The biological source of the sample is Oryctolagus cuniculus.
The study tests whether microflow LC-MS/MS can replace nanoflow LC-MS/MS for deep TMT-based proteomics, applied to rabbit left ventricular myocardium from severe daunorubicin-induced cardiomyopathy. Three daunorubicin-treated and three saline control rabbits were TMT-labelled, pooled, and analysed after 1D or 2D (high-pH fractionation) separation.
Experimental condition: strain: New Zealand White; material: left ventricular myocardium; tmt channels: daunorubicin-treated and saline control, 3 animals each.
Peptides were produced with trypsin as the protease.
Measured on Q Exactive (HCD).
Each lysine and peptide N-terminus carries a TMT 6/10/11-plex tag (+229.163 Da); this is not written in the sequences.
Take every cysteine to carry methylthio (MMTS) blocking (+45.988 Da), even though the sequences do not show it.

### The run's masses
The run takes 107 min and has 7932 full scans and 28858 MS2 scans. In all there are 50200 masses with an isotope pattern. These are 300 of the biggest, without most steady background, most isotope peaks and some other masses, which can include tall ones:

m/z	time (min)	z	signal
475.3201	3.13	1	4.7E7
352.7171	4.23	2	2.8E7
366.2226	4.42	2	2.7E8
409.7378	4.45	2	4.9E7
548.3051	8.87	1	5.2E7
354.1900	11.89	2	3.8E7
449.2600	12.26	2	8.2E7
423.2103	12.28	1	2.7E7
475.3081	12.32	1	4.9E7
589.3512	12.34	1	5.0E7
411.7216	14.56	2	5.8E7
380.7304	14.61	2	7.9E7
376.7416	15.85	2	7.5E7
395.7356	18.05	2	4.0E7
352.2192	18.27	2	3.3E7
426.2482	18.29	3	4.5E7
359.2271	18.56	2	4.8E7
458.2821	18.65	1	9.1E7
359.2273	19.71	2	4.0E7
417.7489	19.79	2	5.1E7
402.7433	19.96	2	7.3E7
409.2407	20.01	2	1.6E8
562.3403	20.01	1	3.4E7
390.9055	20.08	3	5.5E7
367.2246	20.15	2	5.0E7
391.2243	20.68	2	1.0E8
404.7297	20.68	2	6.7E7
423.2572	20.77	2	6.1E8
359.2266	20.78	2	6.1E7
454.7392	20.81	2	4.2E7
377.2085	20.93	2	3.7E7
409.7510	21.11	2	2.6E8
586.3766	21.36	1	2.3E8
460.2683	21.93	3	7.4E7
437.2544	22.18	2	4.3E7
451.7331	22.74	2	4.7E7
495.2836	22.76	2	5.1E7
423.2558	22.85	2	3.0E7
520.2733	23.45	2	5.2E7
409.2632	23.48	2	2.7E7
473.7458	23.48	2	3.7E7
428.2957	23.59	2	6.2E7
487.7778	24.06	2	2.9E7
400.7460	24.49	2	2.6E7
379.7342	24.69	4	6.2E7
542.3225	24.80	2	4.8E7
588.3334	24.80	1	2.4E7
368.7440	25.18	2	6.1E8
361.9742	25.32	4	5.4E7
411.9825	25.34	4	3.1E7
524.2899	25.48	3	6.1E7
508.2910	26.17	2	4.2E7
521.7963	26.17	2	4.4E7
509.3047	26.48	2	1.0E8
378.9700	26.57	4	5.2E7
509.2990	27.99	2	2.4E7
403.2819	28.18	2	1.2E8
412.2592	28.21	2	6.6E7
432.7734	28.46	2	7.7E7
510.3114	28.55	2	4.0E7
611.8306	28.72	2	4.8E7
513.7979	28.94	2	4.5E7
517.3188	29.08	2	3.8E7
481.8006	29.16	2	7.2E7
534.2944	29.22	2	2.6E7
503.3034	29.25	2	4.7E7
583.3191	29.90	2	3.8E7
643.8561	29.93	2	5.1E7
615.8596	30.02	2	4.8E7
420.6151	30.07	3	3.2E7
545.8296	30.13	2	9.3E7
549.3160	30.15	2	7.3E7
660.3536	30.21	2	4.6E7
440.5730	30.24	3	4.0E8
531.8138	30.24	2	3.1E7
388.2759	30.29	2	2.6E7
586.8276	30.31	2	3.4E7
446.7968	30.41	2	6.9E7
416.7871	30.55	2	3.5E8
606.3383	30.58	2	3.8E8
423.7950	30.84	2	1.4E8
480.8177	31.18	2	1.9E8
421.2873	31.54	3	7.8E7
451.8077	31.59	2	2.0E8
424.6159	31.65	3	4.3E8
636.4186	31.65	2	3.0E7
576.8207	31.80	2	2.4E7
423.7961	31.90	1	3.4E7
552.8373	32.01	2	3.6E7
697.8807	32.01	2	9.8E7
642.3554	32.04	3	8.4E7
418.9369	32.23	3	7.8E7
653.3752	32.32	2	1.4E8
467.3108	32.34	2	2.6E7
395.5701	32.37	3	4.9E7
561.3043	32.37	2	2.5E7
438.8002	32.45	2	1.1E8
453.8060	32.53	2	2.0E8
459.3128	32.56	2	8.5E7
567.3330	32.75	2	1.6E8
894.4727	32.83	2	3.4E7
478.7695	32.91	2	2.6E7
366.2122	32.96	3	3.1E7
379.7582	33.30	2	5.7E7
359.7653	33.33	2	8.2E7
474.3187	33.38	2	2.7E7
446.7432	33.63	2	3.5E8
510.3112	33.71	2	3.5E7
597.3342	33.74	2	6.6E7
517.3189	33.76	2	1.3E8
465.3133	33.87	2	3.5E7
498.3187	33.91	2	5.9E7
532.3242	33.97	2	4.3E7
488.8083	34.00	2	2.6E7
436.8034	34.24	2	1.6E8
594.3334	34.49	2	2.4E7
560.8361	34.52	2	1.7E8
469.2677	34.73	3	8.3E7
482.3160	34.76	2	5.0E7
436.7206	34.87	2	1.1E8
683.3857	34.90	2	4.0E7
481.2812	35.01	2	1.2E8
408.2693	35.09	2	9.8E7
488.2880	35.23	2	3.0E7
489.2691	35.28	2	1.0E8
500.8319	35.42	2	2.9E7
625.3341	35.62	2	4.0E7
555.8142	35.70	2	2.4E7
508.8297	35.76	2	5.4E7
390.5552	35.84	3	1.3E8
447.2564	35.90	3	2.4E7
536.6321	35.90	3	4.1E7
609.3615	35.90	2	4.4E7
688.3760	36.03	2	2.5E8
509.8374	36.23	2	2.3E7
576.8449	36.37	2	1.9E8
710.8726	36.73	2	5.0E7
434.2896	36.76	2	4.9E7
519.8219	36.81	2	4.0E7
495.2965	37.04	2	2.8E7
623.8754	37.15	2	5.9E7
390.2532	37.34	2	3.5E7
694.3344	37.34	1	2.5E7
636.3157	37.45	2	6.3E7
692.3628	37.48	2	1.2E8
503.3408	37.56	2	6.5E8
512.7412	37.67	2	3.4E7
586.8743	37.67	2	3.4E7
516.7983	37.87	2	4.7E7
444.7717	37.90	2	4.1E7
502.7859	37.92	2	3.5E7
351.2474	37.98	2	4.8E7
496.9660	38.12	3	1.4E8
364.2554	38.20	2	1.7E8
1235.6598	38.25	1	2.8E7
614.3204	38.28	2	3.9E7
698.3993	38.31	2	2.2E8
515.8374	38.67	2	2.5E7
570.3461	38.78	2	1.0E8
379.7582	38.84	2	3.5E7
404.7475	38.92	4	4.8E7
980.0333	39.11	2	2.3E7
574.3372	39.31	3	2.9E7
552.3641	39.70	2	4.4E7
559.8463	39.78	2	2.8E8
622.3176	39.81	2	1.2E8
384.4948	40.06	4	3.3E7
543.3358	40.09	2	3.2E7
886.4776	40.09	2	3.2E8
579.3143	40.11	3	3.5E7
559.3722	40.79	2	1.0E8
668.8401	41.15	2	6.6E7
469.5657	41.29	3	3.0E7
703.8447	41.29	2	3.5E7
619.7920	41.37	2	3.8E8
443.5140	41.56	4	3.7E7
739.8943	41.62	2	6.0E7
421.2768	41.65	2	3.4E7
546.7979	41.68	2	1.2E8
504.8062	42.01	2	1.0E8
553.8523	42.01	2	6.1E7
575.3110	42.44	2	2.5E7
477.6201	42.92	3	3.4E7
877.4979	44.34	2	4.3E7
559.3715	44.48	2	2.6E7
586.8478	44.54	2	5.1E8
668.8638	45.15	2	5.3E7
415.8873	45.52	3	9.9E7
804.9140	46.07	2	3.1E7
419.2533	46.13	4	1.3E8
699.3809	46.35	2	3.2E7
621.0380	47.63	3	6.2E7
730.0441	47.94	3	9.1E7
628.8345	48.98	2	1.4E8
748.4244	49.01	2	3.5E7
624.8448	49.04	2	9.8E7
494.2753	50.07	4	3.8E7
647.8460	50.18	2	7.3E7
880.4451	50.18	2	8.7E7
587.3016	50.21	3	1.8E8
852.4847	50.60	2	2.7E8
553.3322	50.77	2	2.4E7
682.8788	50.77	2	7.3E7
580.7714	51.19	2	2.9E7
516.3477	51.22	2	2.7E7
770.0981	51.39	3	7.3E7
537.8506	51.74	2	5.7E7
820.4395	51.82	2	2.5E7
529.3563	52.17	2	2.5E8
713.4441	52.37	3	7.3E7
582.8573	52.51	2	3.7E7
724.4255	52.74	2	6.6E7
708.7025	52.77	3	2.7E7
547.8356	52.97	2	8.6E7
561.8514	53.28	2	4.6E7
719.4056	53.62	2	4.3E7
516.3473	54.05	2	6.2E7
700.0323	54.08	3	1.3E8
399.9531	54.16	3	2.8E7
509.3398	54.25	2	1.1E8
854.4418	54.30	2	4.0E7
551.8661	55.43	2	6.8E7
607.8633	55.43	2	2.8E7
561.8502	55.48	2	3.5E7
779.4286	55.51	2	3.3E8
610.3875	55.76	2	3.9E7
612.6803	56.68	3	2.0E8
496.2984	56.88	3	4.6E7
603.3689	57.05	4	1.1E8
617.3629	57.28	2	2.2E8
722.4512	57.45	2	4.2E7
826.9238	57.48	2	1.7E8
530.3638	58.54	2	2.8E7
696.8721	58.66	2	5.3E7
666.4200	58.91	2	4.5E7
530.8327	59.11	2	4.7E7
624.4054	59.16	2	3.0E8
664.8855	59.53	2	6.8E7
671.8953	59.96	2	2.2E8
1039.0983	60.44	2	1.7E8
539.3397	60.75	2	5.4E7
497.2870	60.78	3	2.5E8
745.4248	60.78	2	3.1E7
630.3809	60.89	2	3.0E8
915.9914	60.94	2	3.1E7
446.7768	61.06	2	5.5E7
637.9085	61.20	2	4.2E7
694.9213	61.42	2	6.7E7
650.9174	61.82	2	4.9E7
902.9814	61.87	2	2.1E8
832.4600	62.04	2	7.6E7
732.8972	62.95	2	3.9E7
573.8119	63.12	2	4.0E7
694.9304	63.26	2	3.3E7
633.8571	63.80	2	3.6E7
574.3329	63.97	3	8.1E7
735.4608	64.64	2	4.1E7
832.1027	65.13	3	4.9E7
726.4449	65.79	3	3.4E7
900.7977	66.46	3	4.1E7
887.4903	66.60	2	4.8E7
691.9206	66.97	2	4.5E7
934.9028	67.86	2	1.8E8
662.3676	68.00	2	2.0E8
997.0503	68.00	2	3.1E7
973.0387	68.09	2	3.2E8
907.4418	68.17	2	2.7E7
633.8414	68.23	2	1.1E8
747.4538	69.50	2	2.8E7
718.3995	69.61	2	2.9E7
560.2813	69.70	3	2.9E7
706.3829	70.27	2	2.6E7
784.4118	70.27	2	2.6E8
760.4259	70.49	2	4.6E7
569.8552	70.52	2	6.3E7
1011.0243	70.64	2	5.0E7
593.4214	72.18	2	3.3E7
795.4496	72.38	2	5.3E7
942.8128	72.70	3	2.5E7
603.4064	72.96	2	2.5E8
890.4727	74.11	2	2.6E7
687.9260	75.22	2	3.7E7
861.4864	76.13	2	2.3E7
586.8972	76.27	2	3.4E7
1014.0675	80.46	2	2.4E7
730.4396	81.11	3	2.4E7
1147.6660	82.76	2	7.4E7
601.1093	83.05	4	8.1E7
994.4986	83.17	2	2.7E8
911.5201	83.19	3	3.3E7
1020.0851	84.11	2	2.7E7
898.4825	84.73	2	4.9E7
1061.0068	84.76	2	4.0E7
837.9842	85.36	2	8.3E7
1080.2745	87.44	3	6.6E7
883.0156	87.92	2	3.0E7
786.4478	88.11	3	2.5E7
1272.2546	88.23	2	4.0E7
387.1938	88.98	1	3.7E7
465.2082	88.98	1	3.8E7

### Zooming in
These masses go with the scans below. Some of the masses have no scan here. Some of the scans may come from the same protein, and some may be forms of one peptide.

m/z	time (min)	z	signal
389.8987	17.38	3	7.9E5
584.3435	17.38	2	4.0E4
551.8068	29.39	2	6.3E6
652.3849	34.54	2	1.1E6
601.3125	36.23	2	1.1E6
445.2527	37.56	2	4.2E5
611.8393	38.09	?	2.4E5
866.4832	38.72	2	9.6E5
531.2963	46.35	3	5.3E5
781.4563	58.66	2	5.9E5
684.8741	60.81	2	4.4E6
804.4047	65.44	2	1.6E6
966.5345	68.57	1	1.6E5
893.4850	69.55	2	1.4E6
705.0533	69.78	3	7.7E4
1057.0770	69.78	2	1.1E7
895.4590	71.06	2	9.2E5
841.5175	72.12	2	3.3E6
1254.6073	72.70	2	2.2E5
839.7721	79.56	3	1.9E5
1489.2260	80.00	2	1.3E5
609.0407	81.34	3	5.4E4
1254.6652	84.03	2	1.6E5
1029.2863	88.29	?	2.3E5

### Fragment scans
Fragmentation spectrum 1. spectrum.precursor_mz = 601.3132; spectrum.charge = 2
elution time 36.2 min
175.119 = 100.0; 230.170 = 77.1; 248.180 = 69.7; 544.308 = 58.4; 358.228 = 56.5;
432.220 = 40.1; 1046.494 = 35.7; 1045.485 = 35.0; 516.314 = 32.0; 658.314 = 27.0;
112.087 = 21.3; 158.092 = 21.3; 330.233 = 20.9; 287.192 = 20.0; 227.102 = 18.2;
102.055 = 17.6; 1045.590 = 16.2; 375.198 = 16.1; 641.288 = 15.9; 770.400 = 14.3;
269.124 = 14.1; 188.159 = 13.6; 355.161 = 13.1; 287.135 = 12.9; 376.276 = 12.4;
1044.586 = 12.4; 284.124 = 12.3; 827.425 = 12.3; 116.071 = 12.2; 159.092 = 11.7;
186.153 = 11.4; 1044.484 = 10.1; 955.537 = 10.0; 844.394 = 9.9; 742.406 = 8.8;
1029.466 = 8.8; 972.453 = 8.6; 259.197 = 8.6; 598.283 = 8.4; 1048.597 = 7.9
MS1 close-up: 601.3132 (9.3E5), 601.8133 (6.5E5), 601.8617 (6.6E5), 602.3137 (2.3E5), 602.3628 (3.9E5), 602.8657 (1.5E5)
Rank 1: GAWPEGAER
Conf.: very strong
Protein: Microtubule associated protein 1A (MAP1A, G1SNP7)
Interpreted peaks:
* 175.119 = y1
* 375.198 = y3
* 432.220 = y4
* 658.314 = y6
* 844.394 = y7
* 287.192 = b1
* 358.228 = b2
* 544.308 = b3
* 770.400 = b5
* 827.425 = b6
* 158.092 = y1-NH3
* 287.135 = y2-NH3
* 641.288 = y6-NH3
* 259.197 = a1
* 330.233 = a2
* 516.314 = a3
* 742.406 = a5
* 227.102 = int PE
* 284.124 = int PEG
* 355.161 = int PEGA
* 102.055 = imm E
* 112.087 = imm R-NH3
* 159.092 = imm W
* 230.170 = cleaved tag

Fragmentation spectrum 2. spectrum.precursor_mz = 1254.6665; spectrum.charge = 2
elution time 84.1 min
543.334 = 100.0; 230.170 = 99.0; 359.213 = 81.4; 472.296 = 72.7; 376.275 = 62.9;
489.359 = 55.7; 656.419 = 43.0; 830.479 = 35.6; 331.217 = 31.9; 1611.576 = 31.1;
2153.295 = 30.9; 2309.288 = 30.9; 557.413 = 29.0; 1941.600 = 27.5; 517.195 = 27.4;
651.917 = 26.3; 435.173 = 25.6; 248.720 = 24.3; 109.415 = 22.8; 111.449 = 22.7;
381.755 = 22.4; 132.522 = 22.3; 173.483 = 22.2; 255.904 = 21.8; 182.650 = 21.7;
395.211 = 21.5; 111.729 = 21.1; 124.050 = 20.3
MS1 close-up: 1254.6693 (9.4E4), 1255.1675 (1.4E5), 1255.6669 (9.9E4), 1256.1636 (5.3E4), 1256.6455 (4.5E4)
Rank 1: ELALSSPEDLTQDFEDLK
Conf.: strong
Protein: Microtubule associated protein 1A (MAP1A, G1SNP7)
Interpreted peaks:
* 376.275 = y1
* 489.359 = y2
* 359.213 = b1
* 472.296 = b2
* 543.334 = b3
* 656.419 = b4
* 830.479 = b6
* 331.217 = a1
* 230.170 = cleaved tag

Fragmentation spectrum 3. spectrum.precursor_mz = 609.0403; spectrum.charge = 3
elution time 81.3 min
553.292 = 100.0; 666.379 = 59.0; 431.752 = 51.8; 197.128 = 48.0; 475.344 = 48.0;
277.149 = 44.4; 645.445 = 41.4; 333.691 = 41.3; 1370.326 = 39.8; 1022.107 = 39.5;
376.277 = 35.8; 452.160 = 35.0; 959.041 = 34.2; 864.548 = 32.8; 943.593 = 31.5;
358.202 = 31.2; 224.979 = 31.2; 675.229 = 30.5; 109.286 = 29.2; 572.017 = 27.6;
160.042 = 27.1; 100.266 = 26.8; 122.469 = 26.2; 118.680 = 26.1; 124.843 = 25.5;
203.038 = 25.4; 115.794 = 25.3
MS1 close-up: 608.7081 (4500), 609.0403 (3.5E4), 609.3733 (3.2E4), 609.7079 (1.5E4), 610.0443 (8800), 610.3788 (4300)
Rank 1: EGHLPVVEFLVK
Conf.: very strong
Protein: Cyclin-dependent kinase 4 inhibitor C (CDKN2C, G1SV15)
Interpreted peaks:
* 376.277 = y1
* 475.344 = y2
* 864.548 = y5
* 553.292 = b3
* 277.149 = b3^2+
* 666.379 = b4
* 333.691 = b4^2+
* 431.752 = b6^2+
* 197.128 = int PV

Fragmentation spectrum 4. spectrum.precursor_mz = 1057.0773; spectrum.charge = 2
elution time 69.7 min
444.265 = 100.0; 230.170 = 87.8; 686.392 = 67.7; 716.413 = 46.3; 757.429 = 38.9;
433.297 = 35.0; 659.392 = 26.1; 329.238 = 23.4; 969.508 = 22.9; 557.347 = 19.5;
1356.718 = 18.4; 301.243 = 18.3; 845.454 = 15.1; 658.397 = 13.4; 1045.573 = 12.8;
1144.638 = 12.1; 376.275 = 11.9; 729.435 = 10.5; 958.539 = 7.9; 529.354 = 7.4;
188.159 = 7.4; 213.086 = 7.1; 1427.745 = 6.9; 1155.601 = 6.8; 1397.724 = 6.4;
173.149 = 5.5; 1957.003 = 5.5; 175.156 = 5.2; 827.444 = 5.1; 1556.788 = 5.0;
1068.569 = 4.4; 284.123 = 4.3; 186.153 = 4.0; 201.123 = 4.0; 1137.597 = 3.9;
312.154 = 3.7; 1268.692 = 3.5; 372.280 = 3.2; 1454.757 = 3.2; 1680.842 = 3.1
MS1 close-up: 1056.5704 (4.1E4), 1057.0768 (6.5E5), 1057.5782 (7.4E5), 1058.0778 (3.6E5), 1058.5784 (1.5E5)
Rank 1: VDIEAPDVSLEGPEGK
Conf.: very strong
Protein: AHNAK nucleoprotein (G1U7K4)
Interpreted peaks:
* 376.275 = y1
* 433.297 = y2
* 659.392 = y4
* 716.413 = y5
* 845.454 = y6
* 958.539 = y7
* 1045.573 = y8
* 1144.638 = y9
* 1356.718 = y11
* 1427.745 = y12
* 1556.788 = y13
* 329.238 = b1
* 444.265 = b2
* 557.347 = b3
* 686.392 = b4
* 757.429 = b5
* 969.508 = b7
* 1068.569 = b8
* 1155.601 = b9
* 1268.692 = b10
* 1397.724 = b11
* 1454.757 = b12
* 1680.842 = b14
* 827.444 = y6-H2O
* 1137.597 = b9-H2O
* 301.243 = a1
* 529.354 = a3
* 658.397 = a4
* 729.435 = a5
* 201.123 = int SL
* 213.086 = int PD
* 284.123 = int APD
* 312.154 = int PDV
* 230.170 = cleaved tag

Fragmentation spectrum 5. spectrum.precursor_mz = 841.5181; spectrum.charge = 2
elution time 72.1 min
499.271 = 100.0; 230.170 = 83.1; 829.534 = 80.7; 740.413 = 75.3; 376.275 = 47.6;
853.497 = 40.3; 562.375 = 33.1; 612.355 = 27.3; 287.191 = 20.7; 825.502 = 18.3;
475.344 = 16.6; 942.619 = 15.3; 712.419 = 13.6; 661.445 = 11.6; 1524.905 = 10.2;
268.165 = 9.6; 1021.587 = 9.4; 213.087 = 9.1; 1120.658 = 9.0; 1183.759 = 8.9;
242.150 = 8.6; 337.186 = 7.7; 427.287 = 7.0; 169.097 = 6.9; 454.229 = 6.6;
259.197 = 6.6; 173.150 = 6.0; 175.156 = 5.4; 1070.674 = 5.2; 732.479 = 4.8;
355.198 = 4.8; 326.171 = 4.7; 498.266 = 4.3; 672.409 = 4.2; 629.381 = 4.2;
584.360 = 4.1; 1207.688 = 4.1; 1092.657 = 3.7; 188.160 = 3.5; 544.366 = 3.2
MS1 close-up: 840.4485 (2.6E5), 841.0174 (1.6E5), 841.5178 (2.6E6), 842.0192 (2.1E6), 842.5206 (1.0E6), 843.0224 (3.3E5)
Rank 1: GPDIQLPAVSVK
Conf.: very strong
Protein: AHNAK nucleoprotein (G1U7K4)
Interpreted peaks:
* 376.275 = y1
* 475.344 = y2
* 562.375 = y3
* 661.445 = y4
* 732.479 = y5
* 829.534 = y6
* 942.619 = y7
* 1070.674 = y8
* 1183.759 = y9
* 287.191 = b1
* 499.271 = b3
* 612.355 = b4
* 740.413 = b5
* 853.497 = b6
* 1021.587 = b8
* 1120.658 = b9
* 1207.688 = b10
* 544.366 = y3-H2O
* 259.197 = a1
* 584.360 = a4
* 712.419 = a5
* 825.502 = a6
* 1092.657 = a9
* 169.097 = int PA
* 213.087 = int PD
* 242.150 = int IQ
* 268.165 = int PAV
* 326.171 = int PDI
* 355.198 = int PAVS
* 454.229 = int PDIQ
* 230.170 = cleaved tag

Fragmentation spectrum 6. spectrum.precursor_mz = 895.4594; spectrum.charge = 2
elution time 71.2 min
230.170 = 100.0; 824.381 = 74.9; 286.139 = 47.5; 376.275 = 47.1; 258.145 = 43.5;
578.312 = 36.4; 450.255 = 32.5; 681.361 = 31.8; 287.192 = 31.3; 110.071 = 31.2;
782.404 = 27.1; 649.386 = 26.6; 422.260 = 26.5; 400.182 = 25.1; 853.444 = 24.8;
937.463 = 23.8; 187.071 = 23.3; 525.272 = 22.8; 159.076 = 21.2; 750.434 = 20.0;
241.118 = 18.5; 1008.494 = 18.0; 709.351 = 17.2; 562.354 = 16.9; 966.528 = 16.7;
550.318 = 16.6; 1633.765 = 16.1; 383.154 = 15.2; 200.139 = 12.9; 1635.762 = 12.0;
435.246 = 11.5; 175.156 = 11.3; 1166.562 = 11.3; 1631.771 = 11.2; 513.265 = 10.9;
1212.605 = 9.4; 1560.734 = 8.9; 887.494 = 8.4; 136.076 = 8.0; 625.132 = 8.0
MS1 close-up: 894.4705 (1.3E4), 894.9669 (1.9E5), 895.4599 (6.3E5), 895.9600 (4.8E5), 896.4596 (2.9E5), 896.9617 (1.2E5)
Rank 1: GYQMDLATGVCK
Conf.: very strong
Protein: Very low-density lipoprotein receptor (VLDLR, P35953)
Interpreted peaks:
* 376.275 = y1
* 525.272 = y2
* 681.361 = y4
* 782.404 = y5
* 853.444 = y6
* 966.528 = y7
* 1212.605 = y9
* 287.192 = b1
* 450.255 = b2
* 578.312 = b3
* 709.351 = b4
* 824.381 = b5
* 937.463 = b6
* 1008.494 = b7
* 1166.562 = b9
* 422.260 = a2
* 550.318 = a3
* 159.076 = int TG
* 258.145 = int TGV
* 136.076 = imm Y
* 230.170 = cleaved tag

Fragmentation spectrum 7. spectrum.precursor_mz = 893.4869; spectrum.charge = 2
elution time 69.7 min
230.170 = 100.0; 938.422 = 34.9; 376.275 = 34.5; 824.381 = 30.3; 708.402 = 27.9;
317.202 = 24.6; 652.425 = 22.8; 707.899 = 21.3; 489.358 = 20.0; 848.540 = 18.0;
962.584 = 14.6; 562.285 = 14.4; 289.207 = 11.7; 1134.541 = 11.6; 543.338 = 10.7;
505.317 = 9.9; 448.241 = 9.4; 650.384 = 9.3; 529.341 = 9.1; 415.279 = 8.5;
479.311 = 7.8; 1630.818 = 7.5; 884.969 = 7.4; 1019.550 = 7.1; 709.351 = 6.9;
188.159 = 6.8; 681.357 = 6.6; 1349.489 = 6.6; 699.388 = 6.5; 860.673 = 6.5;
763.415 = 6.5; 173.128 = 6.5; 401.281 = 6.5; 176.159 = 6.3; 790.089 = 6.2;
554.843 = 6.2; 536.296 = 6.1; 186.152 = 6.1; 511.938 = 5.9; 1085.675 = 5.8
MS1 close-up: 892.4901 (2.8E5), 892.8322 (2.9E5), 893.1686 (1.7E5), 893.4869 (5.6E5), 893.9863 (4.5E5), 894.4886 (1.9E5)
Rank 1: SMNFDNPVYLK
Conf.: very strong
Protein: Very low-density lipoprotein receptor (VLDLR, P35953)
Interpreted peaks:
* 376.275 = y1
* 489.358 = y2
* 652.425 = y3
* 848.540 = y5
* 962.584 = y6
* 317.202 = b1
* 448.241 = b2
* 562.285 = b3
* 709.351 = b4
* 824.381 = b5
* 938.422 = b6
* 1134.541 = b8
* 289.207 = a1
* 681.357 = a4
* 884.969 = precursor-NH3^2+
* 230.170 = cleaved tag

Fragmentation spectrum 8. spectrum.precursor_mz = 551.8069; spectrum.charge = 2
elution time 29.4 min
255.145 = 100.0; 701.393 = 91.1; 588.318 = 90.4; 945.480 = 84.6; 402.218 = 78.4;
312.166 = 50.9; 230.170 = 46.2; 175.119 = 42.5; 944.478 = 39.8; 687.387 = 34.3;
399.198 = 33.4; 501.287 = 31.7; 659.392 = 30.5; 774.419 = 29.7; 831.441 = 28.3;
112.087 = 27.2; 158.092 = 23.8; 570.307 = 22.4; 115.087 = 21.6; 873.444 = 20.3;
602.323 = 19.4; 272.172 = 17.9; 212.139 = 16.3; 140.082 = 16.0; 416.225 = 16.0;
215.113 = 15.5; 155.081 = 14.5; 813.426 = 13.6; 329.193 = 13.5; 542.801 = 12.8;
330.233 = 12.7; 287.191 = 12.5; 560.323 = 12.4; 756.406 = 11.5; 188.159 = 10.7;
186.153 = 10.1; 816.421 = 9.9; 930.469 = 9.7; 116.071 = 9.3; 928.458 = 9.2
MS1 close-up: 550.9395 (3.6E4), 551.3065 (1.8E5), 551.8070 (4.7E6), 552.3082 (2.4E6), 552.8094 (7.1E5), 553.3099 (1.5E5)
Rank 1: GDVSVSGPR
Conf.: very strong
Protein: AHNAK nucleoprotein (G1U7K4)
Interpreted peaks:
* 175.119 = y1
* 272.172 = y2
* 329.193 = y3
* 416.225 = y4
* 602.323 = y6
* 701.393 = y7
* 816.421 = y8
* 287.191 = b1
* 402.218 = b2
* 501.287 = b3
* 588.318 = b4
* 687.387 = b5
* 774.419 = b6
* 831.441 = b7
* 158.092 = y1-NH3
* 255.145 = y2-NH3
* 312.166 = y3-NH3
* 399.198 = y4-NH3
* 570.307 = b4-H2O
* 756.406 = b6-H2O
* 813.426 = b7-H2O
* 560.323 = a4
* 659.392 = a5
* 542.801 = precursor-H2O^2+
* 155.081 = int GP
* 112.087 = imm R-NH3
* 230.170 = cleaved tag

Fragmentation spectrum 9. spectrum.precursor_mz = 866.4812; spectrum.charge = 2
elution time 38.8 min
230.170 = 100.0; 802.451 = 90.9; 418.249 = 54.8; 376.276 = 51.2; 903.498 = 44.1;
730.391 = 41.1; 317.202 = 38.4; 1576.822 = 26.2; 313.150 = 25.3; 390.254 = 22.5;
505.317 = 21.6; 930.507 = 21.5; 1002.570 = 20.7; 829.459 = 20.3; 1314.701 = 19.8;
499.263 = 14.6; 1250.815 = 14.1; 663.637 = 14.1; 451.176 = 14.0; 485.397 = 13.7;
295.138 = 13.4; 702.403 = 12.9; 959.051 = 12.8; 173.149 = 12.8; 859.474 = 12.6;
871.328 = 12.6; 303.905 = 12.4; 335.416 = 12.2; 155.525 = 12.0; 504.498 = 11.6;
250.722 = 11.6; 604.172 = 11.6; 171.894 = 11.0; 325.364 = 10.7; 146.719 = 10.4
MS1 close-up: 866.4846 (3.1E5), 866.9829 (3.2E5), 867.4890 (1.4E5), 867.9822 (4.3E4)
Rank 1: STPSQVTPAEEK
Conf.: very strong
Protein: Microtubule associated protein 1A (MAP1A, G1SNP7)
Interpreted peaks:
* 376.276 = y1
* 505.317 = y2
* 802.451 = y5
* 903.498 = y6
* 1002.570 = y7
* 1314.701 = y10
* 317.202 = b1
* 418.249 = b2
* 730.391 = b5
* 829.459 = b6
* 930.507 = b7
* 390.254 = a2
* 295.138 = int PSQ-H2O
* 313.150 = int PSQ
* 230.170 = cleaved tag

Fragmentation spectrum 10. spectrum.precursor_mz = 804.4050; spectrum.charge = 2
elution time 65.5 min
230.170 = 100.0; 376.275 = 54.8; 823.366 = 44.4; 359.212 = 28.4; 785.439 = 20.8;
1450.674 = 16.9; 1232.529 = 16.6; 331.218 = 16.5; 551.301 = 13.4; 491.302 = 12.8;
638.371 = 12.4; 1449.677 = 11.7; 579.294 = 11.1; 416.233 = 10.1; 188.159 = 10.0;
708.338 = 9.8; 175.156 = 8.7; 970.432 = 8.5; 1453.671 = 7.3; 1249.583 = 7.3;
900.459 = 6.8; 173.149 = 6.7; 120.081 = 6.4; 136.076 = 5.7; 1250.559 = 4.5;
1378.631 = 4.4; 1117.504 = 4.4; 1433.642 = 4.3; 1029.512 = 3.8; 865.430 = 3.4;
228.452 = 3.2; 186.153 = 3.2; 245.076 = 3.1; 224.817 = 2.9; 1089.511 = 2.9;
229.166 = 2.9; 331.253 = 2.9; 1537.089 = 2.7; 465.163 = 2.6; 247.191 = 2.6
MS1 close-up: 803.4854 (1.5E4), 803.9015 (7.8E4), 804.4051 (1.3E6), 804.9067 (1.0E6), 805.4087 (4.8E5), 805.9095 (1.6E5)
Rank 1: EGYEDFFDK
Conf.: very strong
Protein: 5'-nucleotidase (A1BN59)
Interpreted peaks:
* 376.275 = y1
* 491.302 = y2
* 638.371 = y3
* 785.439 = y4
* 900.459 = y5
* 1029.512 = y6
* 1249.583 = y8
* 359.212 = b1
* 416.233 = b2
* 579.294 = b3
* 708.338 = b4
* 823.366 = b5
* 970.432 = b6
* 1117.504 = b7
* 1232.529 = b8
* 331.218 = a1
* 551.301 = a3
* 1089.511 = a7
* 245.076 = int ED
* 465.163 = int GYED
* 120.081 = imm F
* 136.076 = imm Y
* 230.170 = cleaved tag

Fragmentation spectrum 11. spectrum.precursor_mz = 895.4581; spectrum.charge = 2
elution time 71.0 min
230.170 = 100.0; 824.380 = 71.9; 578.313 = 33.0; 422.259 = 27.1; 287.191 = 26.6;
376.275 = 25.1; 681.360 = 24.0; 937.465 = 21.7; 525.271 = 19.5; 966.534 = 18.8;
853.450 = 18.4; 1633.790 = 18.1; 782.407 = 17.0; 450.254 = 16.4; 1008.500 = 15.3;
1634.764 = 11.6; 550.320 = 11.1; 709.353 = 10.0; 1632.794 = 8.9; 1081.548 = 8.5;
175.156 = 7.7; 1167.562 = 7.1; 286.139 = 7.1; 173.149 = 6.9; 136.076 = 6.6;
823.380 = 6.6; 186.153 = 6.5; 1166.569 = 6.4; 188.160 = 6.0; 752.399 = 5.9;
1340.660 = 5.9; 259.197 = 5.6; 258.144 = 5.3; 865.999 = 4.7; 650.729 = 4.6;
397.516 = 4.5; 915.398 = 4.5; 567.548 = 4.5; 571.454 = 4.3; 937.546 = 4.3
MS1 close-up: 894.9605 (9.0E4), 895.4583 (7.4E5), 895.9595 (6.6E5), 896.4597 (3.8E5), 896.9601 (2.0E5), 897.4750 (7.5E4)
The same precursor as scan 6 and at about the same time. Recurring here: that scan's b7, b9, y1, y2, y4, y5, y6 and y7.
Rank 1: GYQMDLATGVCK
Conf.: very strong
Protein: Very low-density lipoprotein receptor (VLDLR, P35953)
Interpreted peaks:
* 376.275 = y1
* 525.271 = y2
* 681.360 = y4
* 782.407 = y5
* 853.450 = y6
* 966.534 = y7
* 1081.548 = y8
* 1340.660 = y10
* 287.191 = b1
* 450.254 = b2
* 578.313 = b3
* 709.353 = b4
* 824.380 = b5
* 937.465 = b6
* 1008.500 = b7
* 1166.569 = b9
* 259.197 = a1
* 422.259 = a2
* 550.320 = a3
* 258.144 = int TGV
* 136.076 = imm Y
* 230.170 = cleaved tag
* 1167.562 = b9 isotope

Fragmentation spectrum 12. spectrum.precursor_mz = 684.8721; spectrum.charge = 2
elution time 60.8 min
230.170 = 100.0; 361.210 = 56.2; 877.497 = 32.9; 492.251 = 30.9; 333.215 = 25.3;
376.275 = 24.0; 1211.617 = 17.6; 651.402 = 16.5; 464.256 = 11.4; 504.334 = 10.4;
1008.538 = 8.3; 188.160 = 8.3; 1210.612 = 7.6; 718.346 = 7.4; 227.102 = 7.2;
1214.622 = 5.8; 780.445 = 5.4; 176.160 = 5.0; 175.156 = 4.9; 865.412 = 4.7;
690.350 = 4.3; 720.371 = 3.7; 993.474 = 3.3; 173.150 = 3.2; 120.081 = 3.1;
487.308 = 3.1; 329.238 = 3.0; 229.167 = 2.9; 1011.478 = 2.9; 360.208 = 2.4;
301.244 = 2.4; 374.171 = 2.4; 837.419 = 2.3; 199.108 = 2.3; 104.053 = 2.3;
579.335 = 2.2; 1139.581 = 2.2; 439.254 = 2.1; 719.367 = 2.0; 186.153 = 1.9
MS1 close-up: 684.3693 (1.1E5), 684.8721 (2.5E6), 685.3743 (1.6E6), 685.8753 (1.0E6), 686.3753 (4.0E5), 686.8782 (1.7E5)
Rank 1: MMPEFQK
Conf.: strong
Protein: 5'-nucleotidase (A1BN59)
Interpreted peaks:
* 376.275 = y1
* 504.334 = y2
* 651.402 = y3
* 780.445 = y4
* 877.497 = y5
* 439.254 = y5^2+
* 1008.538 = y6
* 361.210 = b1
* 492.251 = b2
* 718.346 = b4
* 865.412 = b5
* 993.474 = b6
* 487.308 = y2-NH3
* 333.215 = a1
* 464.256 = a2
* 690.350 = a4
* 837.419 = a5
* 199.108 = int PE-CO
* 227.102 = int PE
* 374.171 = int PEF
* 104.053 = imm M
* 120.081 = imm F
* 230.170 = cleaved tag

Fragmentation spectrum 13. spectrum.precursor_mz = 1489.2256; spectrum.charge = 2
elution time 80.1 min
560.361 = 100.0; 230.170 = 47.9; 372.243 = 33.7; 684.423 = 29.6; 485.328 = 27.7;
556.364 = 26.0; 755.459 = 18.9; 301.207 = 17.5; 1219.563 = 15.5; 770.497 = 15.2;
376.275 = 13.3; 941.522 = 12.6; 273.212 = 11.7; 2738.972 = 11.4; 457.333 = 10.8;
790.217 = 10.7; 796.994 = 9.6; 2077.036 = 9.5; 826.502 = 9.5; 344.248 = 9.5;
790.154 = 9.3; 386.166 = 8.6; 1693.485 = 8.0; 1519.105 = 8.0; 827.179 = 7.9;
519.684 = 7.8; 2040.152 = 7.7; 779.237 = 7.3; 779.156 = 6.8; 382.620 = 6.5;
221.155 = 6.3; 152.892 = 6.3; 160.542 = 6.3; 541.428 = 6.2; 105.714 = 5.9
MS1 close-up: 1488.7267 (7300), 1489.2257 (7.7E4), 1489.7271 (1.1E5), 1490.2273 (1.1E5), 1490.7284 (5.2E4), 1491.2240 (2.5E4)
Rank 1: AALAQAADCEVEQWDSDEPIPSK
Conf.: very strong
Protein: Glyoxylate reductase/hydroxypyruvate reductase (GRHPR, G1SS85)
Interpreted peaks:
* 376.275 = y1
* 560.361 = y3
* 770.497 = y5
* 301.207 = b1
* 372.243 = b2
* 485.328 = b3
* 556.364 = b4
* 684.423 = b5
* 755.459 = b6
* 826.502 = b7
* 941.522 = b8
* 1219.563 = b10
* 273.212 = a1
* 344.248 = a2
* 457.333 = a3
* 386.166 = int QAAD
* 230.170 = cleaved tag

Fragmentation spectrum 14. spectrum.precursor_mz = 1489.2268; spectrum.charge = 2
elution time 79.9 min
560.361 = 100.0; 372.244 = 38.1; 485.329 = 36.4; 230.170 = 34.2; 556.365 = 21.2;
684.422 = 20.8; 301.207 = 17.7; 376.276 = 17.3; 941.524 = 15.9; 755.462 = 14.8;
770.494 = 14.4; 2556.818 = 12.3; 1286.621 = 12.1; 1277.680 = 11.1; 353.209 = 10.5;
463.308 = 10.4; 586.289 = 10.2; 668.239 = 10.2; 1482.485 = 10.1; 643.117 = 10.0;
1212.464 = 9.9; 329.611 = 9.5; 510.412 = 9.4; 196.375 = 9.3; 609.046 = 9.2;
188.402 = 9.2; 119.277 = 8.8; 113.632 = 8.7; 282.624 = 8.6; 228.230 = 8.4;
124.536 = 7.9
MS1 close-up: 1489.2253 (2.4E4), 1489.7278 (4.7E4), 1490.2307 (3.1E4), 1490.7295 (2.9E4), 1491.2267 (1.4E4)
Same precursor as scan 13 and at about the same time. The peaks in common include scan 13's b3, b4, b5, b6, b8, y1, y3 and y5.
Rank 1: AALAQAADCEVEQWDSDEPIPSK
Conf.: very strong
Protein: Glyoxylate reductase/hydroxypyruvate reductase (GRHPR, G1SS85)
Interpreted peaks:
* 376.276 = y1
* 463.308 = y2
* 560.361 = y3
* 770.494 = y5
* 301.207 = b1
* 372.244 = b2
* 485.329 = b3
* 556.365 = b4
* 684.422 = b5
* 755.462 = b6
* 941.524 = b8
* 230.170 = cleaved tag

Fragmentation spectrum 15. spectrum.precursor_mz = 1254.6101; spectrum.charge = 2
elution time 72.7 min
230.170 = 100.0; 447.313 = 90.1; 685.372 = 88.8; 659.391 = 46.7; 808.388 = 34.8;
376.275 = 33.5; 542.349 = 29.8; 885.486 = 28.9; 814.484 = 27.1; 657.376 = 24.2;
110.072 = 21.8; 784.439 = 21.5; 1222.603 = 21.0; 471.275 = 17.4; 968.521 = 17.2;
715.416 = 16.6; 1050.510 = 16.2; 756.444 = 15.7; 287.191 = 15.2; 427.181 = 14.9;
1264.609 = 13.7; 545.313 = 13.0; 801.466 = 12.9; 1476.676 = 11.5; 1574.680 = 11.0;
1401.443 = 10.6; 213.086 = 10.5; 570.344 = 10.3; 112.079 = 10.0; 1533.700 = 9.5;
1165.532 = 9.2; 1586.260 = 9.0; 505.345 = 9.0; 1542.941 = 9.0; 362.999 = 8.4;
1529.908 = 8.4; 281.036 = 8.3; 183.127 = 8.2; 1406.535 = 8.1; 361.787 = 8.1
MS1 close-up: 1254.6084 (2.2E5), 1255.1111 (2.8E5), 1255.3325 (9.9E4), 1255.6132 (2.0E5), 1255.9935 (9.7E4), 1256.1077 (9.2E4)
Rank 1: GPSVDVTM(+15.99)PDVDLECPDAK
Conf.: very strong
Protein: AHNAK nucleoprotein (G1U7K4)
Interpreted peaks:
* 376.275 = y1
* 447.313 = y2
* 659.391 = y4
* 808.388 = y5
* 1050.510 = y7
* 1165.532 = y8
* 1264.609 = y9
* 1476.676 = y11
* 287.191 = b1
* 471.275 = b3
* 570.344 = b4
* 685.372 = b5
* 784.439 = b6
* 885.486 = b7
* 545.313 = y3-NH3
* 968.521 = b8-CH4SO
* 542.349 = a4
* 657.376 = a5
* 756.444 = a6
* 1222.603 = precursor-CH4SO^2+
* 213.086 = int PD
* 427.181 = int PDVD
* 230.170 = cleaved tag

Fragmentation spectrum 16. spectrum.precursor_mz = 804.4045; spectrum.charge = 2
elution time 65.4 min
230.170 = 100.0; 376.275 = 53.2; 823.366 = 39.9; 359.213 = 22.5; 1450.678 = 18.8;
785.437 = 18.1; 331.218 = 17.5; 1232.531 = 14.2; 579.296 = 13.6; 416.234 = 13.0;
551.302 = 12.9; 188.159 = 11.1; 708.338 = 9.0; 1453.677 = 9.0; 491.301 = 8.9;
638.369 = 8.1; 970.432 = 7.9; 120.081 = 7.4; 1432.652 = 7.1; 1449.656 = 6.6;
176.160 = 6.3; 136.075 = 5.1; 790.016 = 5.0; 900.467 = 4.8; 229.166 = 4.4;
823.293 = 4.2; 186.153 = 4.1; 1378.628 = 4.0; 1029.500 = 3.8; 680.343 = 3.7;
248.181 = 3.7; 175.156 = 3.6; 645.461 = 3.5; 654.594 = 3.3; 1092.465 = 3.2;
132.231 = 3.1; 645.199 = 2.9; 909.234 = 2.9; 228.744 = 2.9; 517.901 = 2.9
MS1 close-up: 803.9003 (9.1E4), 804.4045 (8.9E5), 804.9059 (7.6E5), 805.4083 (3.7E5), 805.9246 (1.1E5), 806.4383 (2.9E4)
Same precursor as scan 10 and at about the same time. The peaks in common include that scan's b6, b8, y1, y2, y3, y4, y5 and y6.
Rank 1: EGYEDFFDK
Conf.: very strong
Protein: 5'-nucleotidase (A1BN59)
Interpreted peaks:
* 376.275 = y1
* 491.301 = y2
* 638.369 = y3
* 785.437 = y4
* 900.467 = y5
* 1029.500 = y6
* 359.213 = b1
* 416.234 = b2
* 579.296 = b3
* 708.338 = b4
* 823.366 = b5
* 970.432 = b6
* 1232.531 = b8
* 331.218 = a1
* 551.302 = a3
* 680.343 = a4
* 120.081 = imm F
* 136.075 = imm Y
* 230.170 = cleaved tag

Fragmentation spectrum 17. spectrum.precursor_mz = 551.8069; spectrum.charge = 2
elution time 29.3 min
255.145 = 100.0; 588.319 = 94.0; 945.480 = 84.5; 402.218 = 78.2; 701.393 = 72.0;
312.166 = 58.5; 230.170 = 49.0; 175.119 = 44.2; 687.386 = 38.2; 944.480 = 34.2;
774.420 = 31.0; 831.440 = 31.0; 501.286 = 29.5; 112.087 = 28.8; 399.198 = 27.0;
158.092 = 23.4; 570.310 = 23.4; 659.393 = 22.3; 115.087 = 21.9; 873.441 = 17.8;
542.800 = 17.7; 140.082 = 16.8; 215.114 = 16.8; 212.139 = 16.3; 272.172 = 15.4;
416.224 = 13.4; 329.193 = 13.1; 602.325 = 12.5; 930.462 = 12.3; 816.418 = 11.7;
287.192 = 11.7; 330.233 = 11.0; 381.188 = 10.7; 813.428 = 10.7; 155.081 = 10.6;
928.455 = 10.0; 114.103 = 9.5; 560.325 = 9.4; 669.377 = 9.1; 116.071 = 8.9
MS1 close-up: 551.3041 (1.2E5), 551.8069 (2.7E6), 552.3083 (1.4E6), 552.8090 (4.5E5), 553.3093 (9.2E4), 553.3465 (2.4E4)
Same precursor as scan 8 and at about the same time. The peaks in common include that scan's b7, y1, y2, y3, y4, y6, y7 and y8.
Rank 1: GDVSVSGPR
Conf.: very strong
Protein: AHNAK nucleoprotein (G1U7K4)
Interpreted peaks:
* 175.119 = y1
* 272.172 = y2
* 329.193 = y3
* 416.224 = y4
* 602.325 = y6
* 701.393 = y7
* 816.418 = y8
* 287.192 = b1
* 402.218 = b2
* 501.286 = b3
* 588.319 = b4
* 687.386 = b5
* 774.420 = b6
* 831.440 = b7
* 158.092 = y1-NH3
* 255.145 = y2-NH3
* 312.166 = y3-NH3
* 399.198 = y4-NH3
* 570.310 = b4-H2O
* 669.377 = b5-H2O
* 813.428 = b7-H2O
* 560.325 = a4
* 659.393 = a5
* 542.800 = precursor-H2O^2+
* 155.081 = int GP
* 112.087 = imm R-NH3
* 230.170 = cleaved tag

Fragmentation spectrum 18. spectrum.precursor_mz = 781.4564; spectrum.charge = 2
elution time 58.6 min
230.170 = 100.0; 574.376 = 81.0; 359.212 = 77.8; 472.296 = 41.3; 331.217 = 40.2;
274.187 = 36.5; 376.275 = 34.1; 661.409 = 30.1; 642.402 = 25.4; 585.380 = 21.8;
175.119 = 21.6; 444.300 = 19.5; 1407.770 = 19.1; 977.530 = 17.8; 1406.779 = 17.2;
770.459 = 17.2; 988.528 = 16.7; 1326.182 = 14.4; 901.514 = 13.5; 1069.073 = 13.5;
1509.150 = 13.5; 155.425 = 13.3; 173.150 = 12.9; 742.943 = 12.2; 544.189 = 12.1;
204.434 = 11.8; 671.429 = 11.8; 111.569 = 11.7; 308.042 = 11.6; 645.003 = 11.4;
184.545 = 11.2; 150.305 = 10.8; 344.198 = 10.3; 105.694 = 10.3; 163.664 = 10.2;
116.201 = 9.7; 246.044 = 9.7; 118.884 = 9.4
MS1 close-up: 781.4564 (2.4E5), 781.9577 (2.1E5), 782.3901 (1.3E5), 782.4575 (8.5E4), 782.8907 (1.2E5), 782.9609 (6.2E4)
Rank 1: EILGQMSPTK
Conf.: very strong
Protein: Microtubule associated protein 1A (MAP1A, G1SNP7)
Interpreted peaks:
* 376.275 = y1
* 574.376 = y3
* 661.409 = y4
* 977.530 = y7
* 359.212 = b1
* 472.296 = b2
* 585.380 = b3
* 642.402 = b4
* 770.459 = b5
* 988.528 = b7
* 331.217 = a1
* 444.300 = a2
* 230.170 = cleaved tag

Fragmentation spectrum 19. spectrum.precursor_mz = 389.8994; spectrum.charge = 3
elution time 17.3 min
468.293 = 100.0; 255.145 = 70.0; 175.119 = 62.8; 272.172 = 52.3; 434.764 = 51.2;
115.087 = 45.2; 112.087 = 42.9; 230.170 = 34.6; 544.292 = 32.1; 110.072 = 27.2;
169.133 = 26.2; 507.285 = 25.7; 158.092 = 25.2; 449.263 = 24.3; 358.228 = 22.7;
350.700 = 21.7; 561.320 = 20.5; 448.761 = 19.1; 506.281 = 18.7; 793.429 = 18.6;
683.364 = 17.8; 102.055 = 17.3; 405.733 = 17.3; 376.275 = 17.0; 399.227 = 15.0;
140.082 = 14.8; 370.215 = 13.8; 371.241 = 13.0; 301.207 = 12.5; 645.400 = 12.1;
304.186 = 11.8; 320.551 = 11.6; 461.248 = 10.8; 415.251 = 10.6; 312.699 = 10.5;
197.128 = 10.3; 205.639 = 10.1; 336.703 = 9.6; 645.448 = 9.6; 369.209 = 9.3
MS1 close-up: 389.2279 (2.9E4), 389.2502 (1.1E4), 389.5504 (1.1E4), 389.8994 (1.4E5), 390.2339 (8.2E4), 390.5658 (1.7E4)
Rank 1: QGERPVPR
Conf.: very strong
Protein: Microtubule associated protein 1A (MAP1A, G1SNP7)
Interpreted peaks:
* 175.119 = y1
* 272.172 = y2
* 371.241 = y3
* 468.293 = y4
* 312.699 = y5^2+
* 405.733 = y7^2+
* 358.228 = b1
* 415.251 = b2
* 544.292 = b3
* 350.700 = b4^2+
* 399.227 = b5^2+
* 448.761 = b6^2+
* 158.092 = y1-NH3
* 255.145 = y2-NH3
* 304.186 = y5-NH3^2+
* 793.429 = y7-NH3
* 683.364 = b4-NH3
* 169.133 = int PV-CO
* 197.128 = int PV
* 102.055 = imm E
* 112.087 = imm R-NH3
* 230.170 = cleaved tag

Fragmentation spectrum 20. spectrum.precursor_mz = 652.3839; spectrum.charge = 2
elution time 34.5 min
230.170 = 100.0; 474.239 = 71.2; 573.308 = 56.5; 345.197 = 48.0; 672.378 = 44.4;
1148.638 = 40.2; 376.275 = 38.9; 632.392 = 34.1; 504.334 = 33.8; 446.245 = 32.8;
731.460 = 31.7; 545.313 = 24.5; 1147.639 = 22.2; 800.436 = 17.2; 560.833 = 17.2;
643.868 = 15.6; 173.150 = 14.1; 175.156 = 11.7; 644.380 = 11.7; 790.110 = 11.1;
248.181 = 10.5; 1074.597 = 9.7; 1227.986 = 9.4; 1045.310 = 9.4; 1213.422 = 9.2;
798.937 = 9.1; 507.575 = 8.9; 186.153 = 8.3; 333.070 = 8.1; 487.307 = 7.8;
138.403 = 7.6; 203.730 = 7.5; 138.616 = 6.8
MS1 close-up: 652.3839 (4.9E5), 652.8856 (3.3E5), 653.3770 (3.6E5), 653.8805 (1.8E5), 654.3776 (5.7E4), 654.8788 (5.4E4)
Rank 1: DEVVQQK
Conf.: very strong
Protein: Microtubule associated protein 1A (MAP1A, G1SNP7)
Interpreted peaks:
* 376.275 = y1
* 504.334 = y2
* 632.392 = y3
* 731.460 = y4
* 345.197 = b1
* 474.239 = b2
* 573.308 = b3
* 672.378 = b4
* 800.436 = b5
* 487.307 = y2-NH3
* 446.245 = a2
* 545.313 = a3
* 644.380 = a4
* 643.868 = precursor-NH3^2+
* 230.170 = cleaved tag

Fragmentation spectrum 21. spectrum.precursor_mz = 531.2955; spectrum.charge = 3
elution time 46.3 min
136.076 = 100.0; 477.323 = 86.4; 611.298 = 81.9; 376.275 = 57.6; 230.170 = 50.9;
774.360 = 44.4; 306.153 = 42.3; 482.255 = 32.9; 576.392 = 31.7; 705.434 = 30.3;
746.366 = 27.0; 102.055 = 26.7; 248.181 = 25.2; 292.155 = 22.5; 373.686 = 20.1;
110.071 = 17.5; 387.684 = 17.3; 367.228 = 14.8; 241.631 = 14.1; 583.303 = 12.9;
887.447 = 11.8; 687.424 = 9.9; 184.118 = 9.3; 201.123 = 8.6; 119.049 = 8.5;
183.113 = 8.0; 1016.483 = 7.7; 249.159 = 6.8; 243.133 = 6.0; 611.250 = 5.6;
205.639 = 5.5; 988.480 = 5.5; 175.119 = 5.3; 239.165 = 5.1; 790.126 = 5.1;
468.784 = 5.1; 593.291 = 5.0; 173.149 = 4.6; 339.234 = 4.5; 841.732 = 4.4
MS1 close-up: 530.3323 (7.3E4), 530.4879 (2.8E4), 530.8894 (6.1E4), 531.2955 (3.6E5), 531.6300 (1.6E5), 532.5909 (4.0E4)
Rank 1: HDEYLEVTK
Conf.: very strong
Protein: Microtubule associated protein 1A (MAP1A, G1SNP7)
Interpreted peaks:
* 376.275 = y1
* 477.323 = y2
* 239.165 = y2^2+
* 576.392 = y3
* 705.434 = y4
* 367.228 = b1
* 184.118 = b1^2+
* 482.255 = b2
* 241.631 = b2^2+
* 611.298 = b3
* 306.153 = b3^2+
* 774.360 = b4
* 387.684 = b4^2+
* 887.447 = b5
* 1016.483 = b6
* 687.424 = y4-H2O
* 593.291 = b3-H2O
* 339.234 = a1
* 583.303 = a3
* 746.366 = a4
* 183.113 = int VT-H2O
* 201.123 = int VT
* 243.133 = int LE
* 102.055 = imm E
* 110.071 = imm H
* 136.076 = imm Y
* 230.170 = cleaved tag

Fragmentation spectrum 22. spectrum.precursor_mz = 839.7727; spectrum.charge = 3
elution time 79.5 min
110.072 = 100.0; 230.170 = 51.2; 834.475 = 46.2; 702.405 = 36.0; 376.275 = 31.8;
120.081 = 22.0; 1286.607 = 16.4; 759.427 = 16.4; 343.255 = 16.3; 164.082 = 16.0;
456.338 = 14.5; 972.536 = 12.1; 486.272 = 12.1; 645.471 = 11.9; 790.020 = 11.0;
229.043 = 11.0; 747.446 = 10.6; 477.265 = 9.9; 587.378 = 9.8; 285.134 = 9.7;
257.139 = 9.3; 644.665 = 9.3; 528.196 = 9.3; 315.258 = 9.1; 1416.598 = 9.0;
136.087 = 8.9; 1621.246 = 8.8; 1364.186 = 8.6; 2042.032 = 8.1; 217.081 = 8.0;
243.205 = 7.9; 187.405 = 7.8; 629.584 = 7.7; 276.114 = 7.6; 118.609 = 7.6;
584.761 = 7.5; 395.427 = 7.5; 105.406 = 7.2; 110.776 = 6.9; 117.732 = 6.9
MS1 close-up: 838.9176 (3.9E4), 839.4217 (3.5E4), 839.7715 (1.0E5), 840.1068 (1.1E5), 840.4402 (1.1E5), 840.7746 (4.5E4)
Rank 1: ILMDGPEDADLFHSEEIK
Conf.: very strong
Protein: 5'-AMP-activated protein kinase subunit beta-1 (PRKAB1, A0A5F9C4L4)
Interpreted peaks:
* 376.275 = y1
* 747.446 = y4
* 834.475 = y5
* 486.272 = y6^2+
* 343.255 = b1
* 456.338 = b2
* 587.378 = b3
* 702.405 = b4
* 759.427 = b5
* 1286.607 = b10
* 477.265 = y6-H2O^2+
* 315.258 = a1
* 217.081 = int SE
* 257.139 = int FH-CO
* 285.134 = int FH
* 528.196 = int PEDAD
* 110.072 = imm H
* 120.081 = imm F
* 230.170 = cleaved tag

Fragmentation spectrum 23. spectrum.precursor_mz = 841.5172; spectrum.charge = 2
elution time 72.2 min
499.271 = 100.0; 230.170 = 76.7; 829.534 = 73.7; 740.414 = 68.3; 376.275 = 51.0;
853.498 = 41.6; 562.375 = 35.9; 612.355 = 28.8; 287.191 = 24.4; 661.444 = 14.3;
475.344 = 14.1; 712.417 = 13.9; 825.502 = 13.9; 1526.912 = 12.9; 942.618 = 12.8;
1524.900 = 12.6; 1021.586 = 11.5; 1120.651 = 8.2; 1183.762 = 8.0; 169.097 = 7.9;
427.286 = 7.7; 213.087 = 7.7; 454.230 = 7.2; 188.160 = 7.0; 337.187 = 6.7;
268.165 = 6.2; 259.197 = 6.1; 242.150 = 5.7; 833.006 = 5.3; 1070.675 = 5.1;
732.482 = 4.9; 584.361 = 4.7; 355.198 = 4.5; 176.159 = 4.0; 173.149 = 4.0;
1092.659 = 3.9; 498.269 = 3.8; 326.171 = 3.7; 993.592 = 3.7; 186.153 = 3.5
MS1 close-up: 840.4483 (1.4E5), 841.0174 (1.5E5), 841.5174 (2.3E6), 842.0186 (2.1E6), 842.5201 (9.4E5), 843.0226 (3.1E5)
The same precursor as scan 5 and at about the same time. Shared peaks include scan 5's y2, y3, y4, y5, y6, y7, y8 and y9.
Rank 1: GPDIQLPAVSVK
Conf.: very strong
Protein: AHNAK nucleoprotein (G1U7K4)
Interpreted peaks:
* 376.275 = y1
* 475.344 = y2
* 562.375 = y3
* 661.444 = y4
* 732.482 = y5
* 829.534 = y6
* 942.618 = y7
* 1070.675 = y8
* 1183.762 = y9
* 287.191 = b1
* 499.271 = b3
* 612.355 = b4
* 740.414 = b5
* 853.498 = b6
* 1021.586 = b8
* 1120.651 = b9
* 259.197 = a1
* 584.361 = a4
* 712.417 = a5
* 825.502 = a6
* 993.592 = a8
* 1092.659 = a9
* 833.006 = precursor-NH3^2+
* 169.097 = int PA
* 213.087 = int PD
* 242.150 = int IQ
* 268.165 = int PAV
* 326.171 = int PDI
* 355.198 = int PAVS
* 454.230 = int PDIQ
* 230.170 = cleaved tag

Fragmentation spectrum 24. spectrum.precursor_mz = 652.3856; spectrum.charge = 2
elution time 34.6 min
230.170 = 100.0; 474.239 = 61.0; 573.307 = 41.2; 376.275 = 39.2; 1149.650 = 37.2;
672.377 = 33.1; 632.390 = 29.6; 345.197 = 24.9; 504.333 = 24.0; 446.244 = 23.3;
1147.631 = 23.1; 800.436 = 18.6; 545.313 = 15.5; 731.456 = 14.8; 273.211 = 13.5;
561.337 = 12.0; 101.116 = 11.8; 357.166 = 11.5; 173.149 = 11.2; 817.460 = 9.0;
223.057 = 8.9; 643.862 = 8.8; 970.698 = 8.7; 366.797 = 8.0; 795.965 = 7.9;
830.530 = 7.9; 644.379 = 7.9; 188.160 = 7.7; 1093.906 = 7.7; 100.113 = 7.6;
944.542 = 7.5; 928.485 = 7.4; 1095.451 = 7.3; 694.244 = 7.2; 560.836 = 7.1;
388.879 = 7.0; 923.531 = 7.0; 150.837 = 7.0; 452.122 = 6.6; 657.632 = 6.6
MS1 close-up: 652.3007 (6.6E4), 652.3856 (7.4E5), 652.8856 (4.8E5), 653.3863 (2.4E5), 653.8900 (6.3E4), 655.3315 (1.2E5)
Same precursor as scan 20 and at about the same time. Recurring here: scan 20's b2, b3, b4, b5, y1, y2, y3 and y4.
Rank 1: DEVVQQK
Conf.: very strong
Protein: Microtubule associated protein 1A (MAP1A, G1SNP7)
Interpreted peaks:
* 376.275 = y1
* 504.333 = y2
* 632.390 = y3
* 731.456 = y4
* 830.530 = y5
* 345.197 = b1
* 474.239 = b2
* 573.307 = b3
* 672.377 = b4
* 800.436 = b5
* 928.485 = b6
* 446.244 = a2
* 545.313 = a3
* 644.379 = a4
* 230.170 = cleaved tag

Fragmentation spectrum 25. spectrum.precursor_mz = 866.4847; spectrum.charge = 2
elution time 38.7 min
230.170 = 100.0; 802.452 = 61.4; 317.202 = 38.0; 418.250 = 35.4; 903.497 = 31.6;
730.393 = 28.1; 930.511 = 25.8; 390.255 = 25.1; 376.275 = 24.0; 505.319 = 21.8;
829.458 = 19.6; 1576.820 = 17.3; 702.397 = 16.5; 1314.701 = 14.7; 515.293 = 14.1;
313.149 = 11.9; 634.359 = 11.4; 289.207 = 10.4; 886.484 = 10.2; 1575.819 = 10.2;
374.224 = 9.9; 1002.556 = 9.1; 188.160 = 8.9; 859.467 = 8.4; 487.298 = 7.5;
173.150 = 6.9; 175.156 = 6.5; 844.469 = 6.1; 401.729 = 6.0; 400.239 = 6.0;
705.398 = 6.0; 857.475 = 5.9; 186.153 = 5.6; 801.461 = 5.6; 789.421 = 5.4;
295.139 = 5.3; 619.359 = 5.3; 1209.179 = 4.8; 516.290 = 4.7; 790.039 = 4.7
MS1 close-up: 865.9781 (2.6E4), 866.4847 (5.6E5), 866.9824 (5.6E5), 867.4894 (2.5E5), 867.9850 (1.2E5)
Same precursor as scan 9 and at about the same time. Shared peaks include that scan's b6, b7, y1, y2, y5, y6, y7 and y10.
Rank 1: STPSQVTPAEEK
Conf.: very strong
Protein: Microtubule associated protein 1A (MAP1A, G1SNP7)
Interpreted peaks:
* 376.275 = y1
* 505.319 = y2
* 634.359 = y3
* 705.398 = y4
* 802.452 = y5
* 903.497 = y6
* 1002.556 = y7
* 1314.701 = y10
* 317.202 = b1
* 418.250 = b2
* 730.393 = b5
* 829.458 = b6
* 930.511 = b7
* 886.484 = y6-NH3
* 400.239 = b2-H2O
* 289.207 = a1
* 390.255 = a2
* 702.397 = a5
* 801.461 = a6
* 857.475 = precursor-H2O^2+
* 295.139 = int PSQ-H2O
* 313.149 = int PSQ
* 230.170 = cleaved tag

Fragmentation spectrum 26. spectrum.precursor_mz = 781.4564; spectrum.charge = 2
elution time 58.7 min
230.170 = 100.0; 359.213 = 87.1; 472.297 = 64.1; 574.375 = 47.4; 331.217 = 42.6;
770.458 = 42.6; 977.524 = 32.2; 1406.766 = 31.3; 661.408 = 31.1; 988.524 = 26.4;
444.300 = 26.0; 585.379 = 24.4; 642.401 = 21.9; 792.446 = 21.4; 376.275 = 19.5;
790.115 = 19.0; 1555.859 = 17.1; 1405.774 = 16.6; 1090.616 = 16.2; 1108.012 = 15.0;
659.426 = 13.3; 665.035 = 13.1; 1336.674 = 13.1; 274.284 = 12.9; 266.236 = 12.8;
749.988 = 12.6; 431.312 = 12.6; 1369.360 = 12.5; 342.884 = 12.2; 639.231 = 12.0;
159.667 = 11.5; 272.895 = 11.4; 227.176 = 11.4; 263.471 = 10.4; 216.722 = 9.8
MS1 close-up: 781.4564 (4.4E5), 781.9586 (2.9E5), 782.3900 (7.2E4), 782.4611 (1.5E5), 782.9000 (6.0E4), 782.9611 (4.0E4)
The same precursor as scan 18 and at about the same time. Shared peaks include scan 18's b3, b4, b5, b7, y1, y3, y4 and y7.
Rank 1: EILGQMSPTK
Conf.: very strong
Protein: Microtubule associated protein 1A (MAP1A, G1SNP7)
Interpreted peaks:
* 376.275 = y1
* 574.375 = y3
* 661.408 = y4
* 792.446 = y5
* 977.524 = y7
* 1090.616 = y8
* 359.213 = b1
* 472.297 = b2
* 585.379 = b3
* 642.401 = b4
* 770.458 = b5
* 988.524 = b7
* 331.217 = a1
* 444.300 = a2
* 227.176 = int IL
* 230.170 = cleaved tag

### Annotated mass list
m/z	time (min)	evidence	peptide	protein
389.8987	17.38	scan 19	QGERPVPR	MAP1A
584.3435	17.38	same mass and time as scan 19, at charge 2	QGERPVPR	MAP1A
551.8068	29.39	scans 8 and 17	GDVSVSGPR	AHNAK nucleoprotein (G1U7K4)
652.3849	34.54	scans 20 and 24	DEVVQQK	MAP1A
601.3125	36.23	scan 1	GAWPEGAER	MAP1A
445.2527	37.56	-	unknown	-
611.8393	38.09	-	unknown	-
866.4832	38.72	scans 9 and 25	STPSQVTPAEEK	MAP1A
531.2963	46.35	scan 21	HDEYLEVTK	MAP1A
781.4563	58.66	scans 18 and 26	EILGQMSPTK	MAP1A
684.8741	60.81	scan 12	MMPEFQK	5'-nucleotidase (A1BN59)
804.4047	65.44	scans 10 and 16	EGYEDFFDK	5'-nucleotidase (A1BN59)
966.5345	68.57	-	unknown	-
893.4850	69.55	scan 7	SMNFDNPVYLK	VLDLR
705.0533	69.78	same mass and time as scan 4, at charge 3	VDIEAPDVSLEGPEGK	AHNAK nucleoprotein (G1U7K4)
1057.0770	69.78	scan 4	VDIEAPDVSLEGPEGK	AHNAK nucleoprotein (G1U7K4)
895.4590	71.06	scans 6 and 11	GYQMDLATGVCK	VLDLR
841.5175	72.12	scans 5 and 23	GPDIQLPAVSVK	AHNAK nucleoprotein (G1U7K4)
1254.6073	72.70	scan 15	GPSVDVTM(+15.99)PDVDLECPDAK	AHNAK nucleoprotein (G1U7K4)
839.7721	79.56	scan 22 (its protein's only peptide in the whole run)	ILMDGPEDADLFHSEEIK	PRKAB1 (rests on one peptide)
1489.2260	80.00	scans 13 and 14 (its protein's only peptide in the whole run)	AALAQAADCEVEQWDSDEPIPSK	GRHPR (rests on one peptide)
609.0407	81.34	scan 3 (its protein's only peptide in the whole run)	EGHLPVVEFLVK	CDKN2C (rests on one peptide)
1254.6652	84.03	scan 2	ELALSSPEDLTQDFEDLK	MAP1A
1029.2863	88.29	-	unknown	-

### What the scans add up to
- Scans 1, 2, 9, 18, 19, 20, 21, 24, 25 and 26: 7 peptides of Microtubule associated protein 1A (MAP1A, G1SNP7). These scans cover residues 514-531, 1052-1059, 1351-1357, 1583-1592, 2205-2213, 2381-2389 and 2639-2650 of its 2793 residues.
- Scans 4, 5, 8, 15, 17 and 23: 4 peptides of AHNAK nucleoprotein (G1U7K4). These scans cover residues 356-364, 383-394, 863-878 and 1506-1524 of its 2159 residues.
- Scans 6, 7 and 11: 2 peptides of Very low-density lipoprotein receptor (VLDLR, P35953). These scans cover residues 424-435 and 829-839 of its 873 residues.
- Scans 10, 12 and 16: 2 peptides of 5'-nucleotidase (A1BN59). These scans cover residues 12-18 and 144-152 of its 297 residues.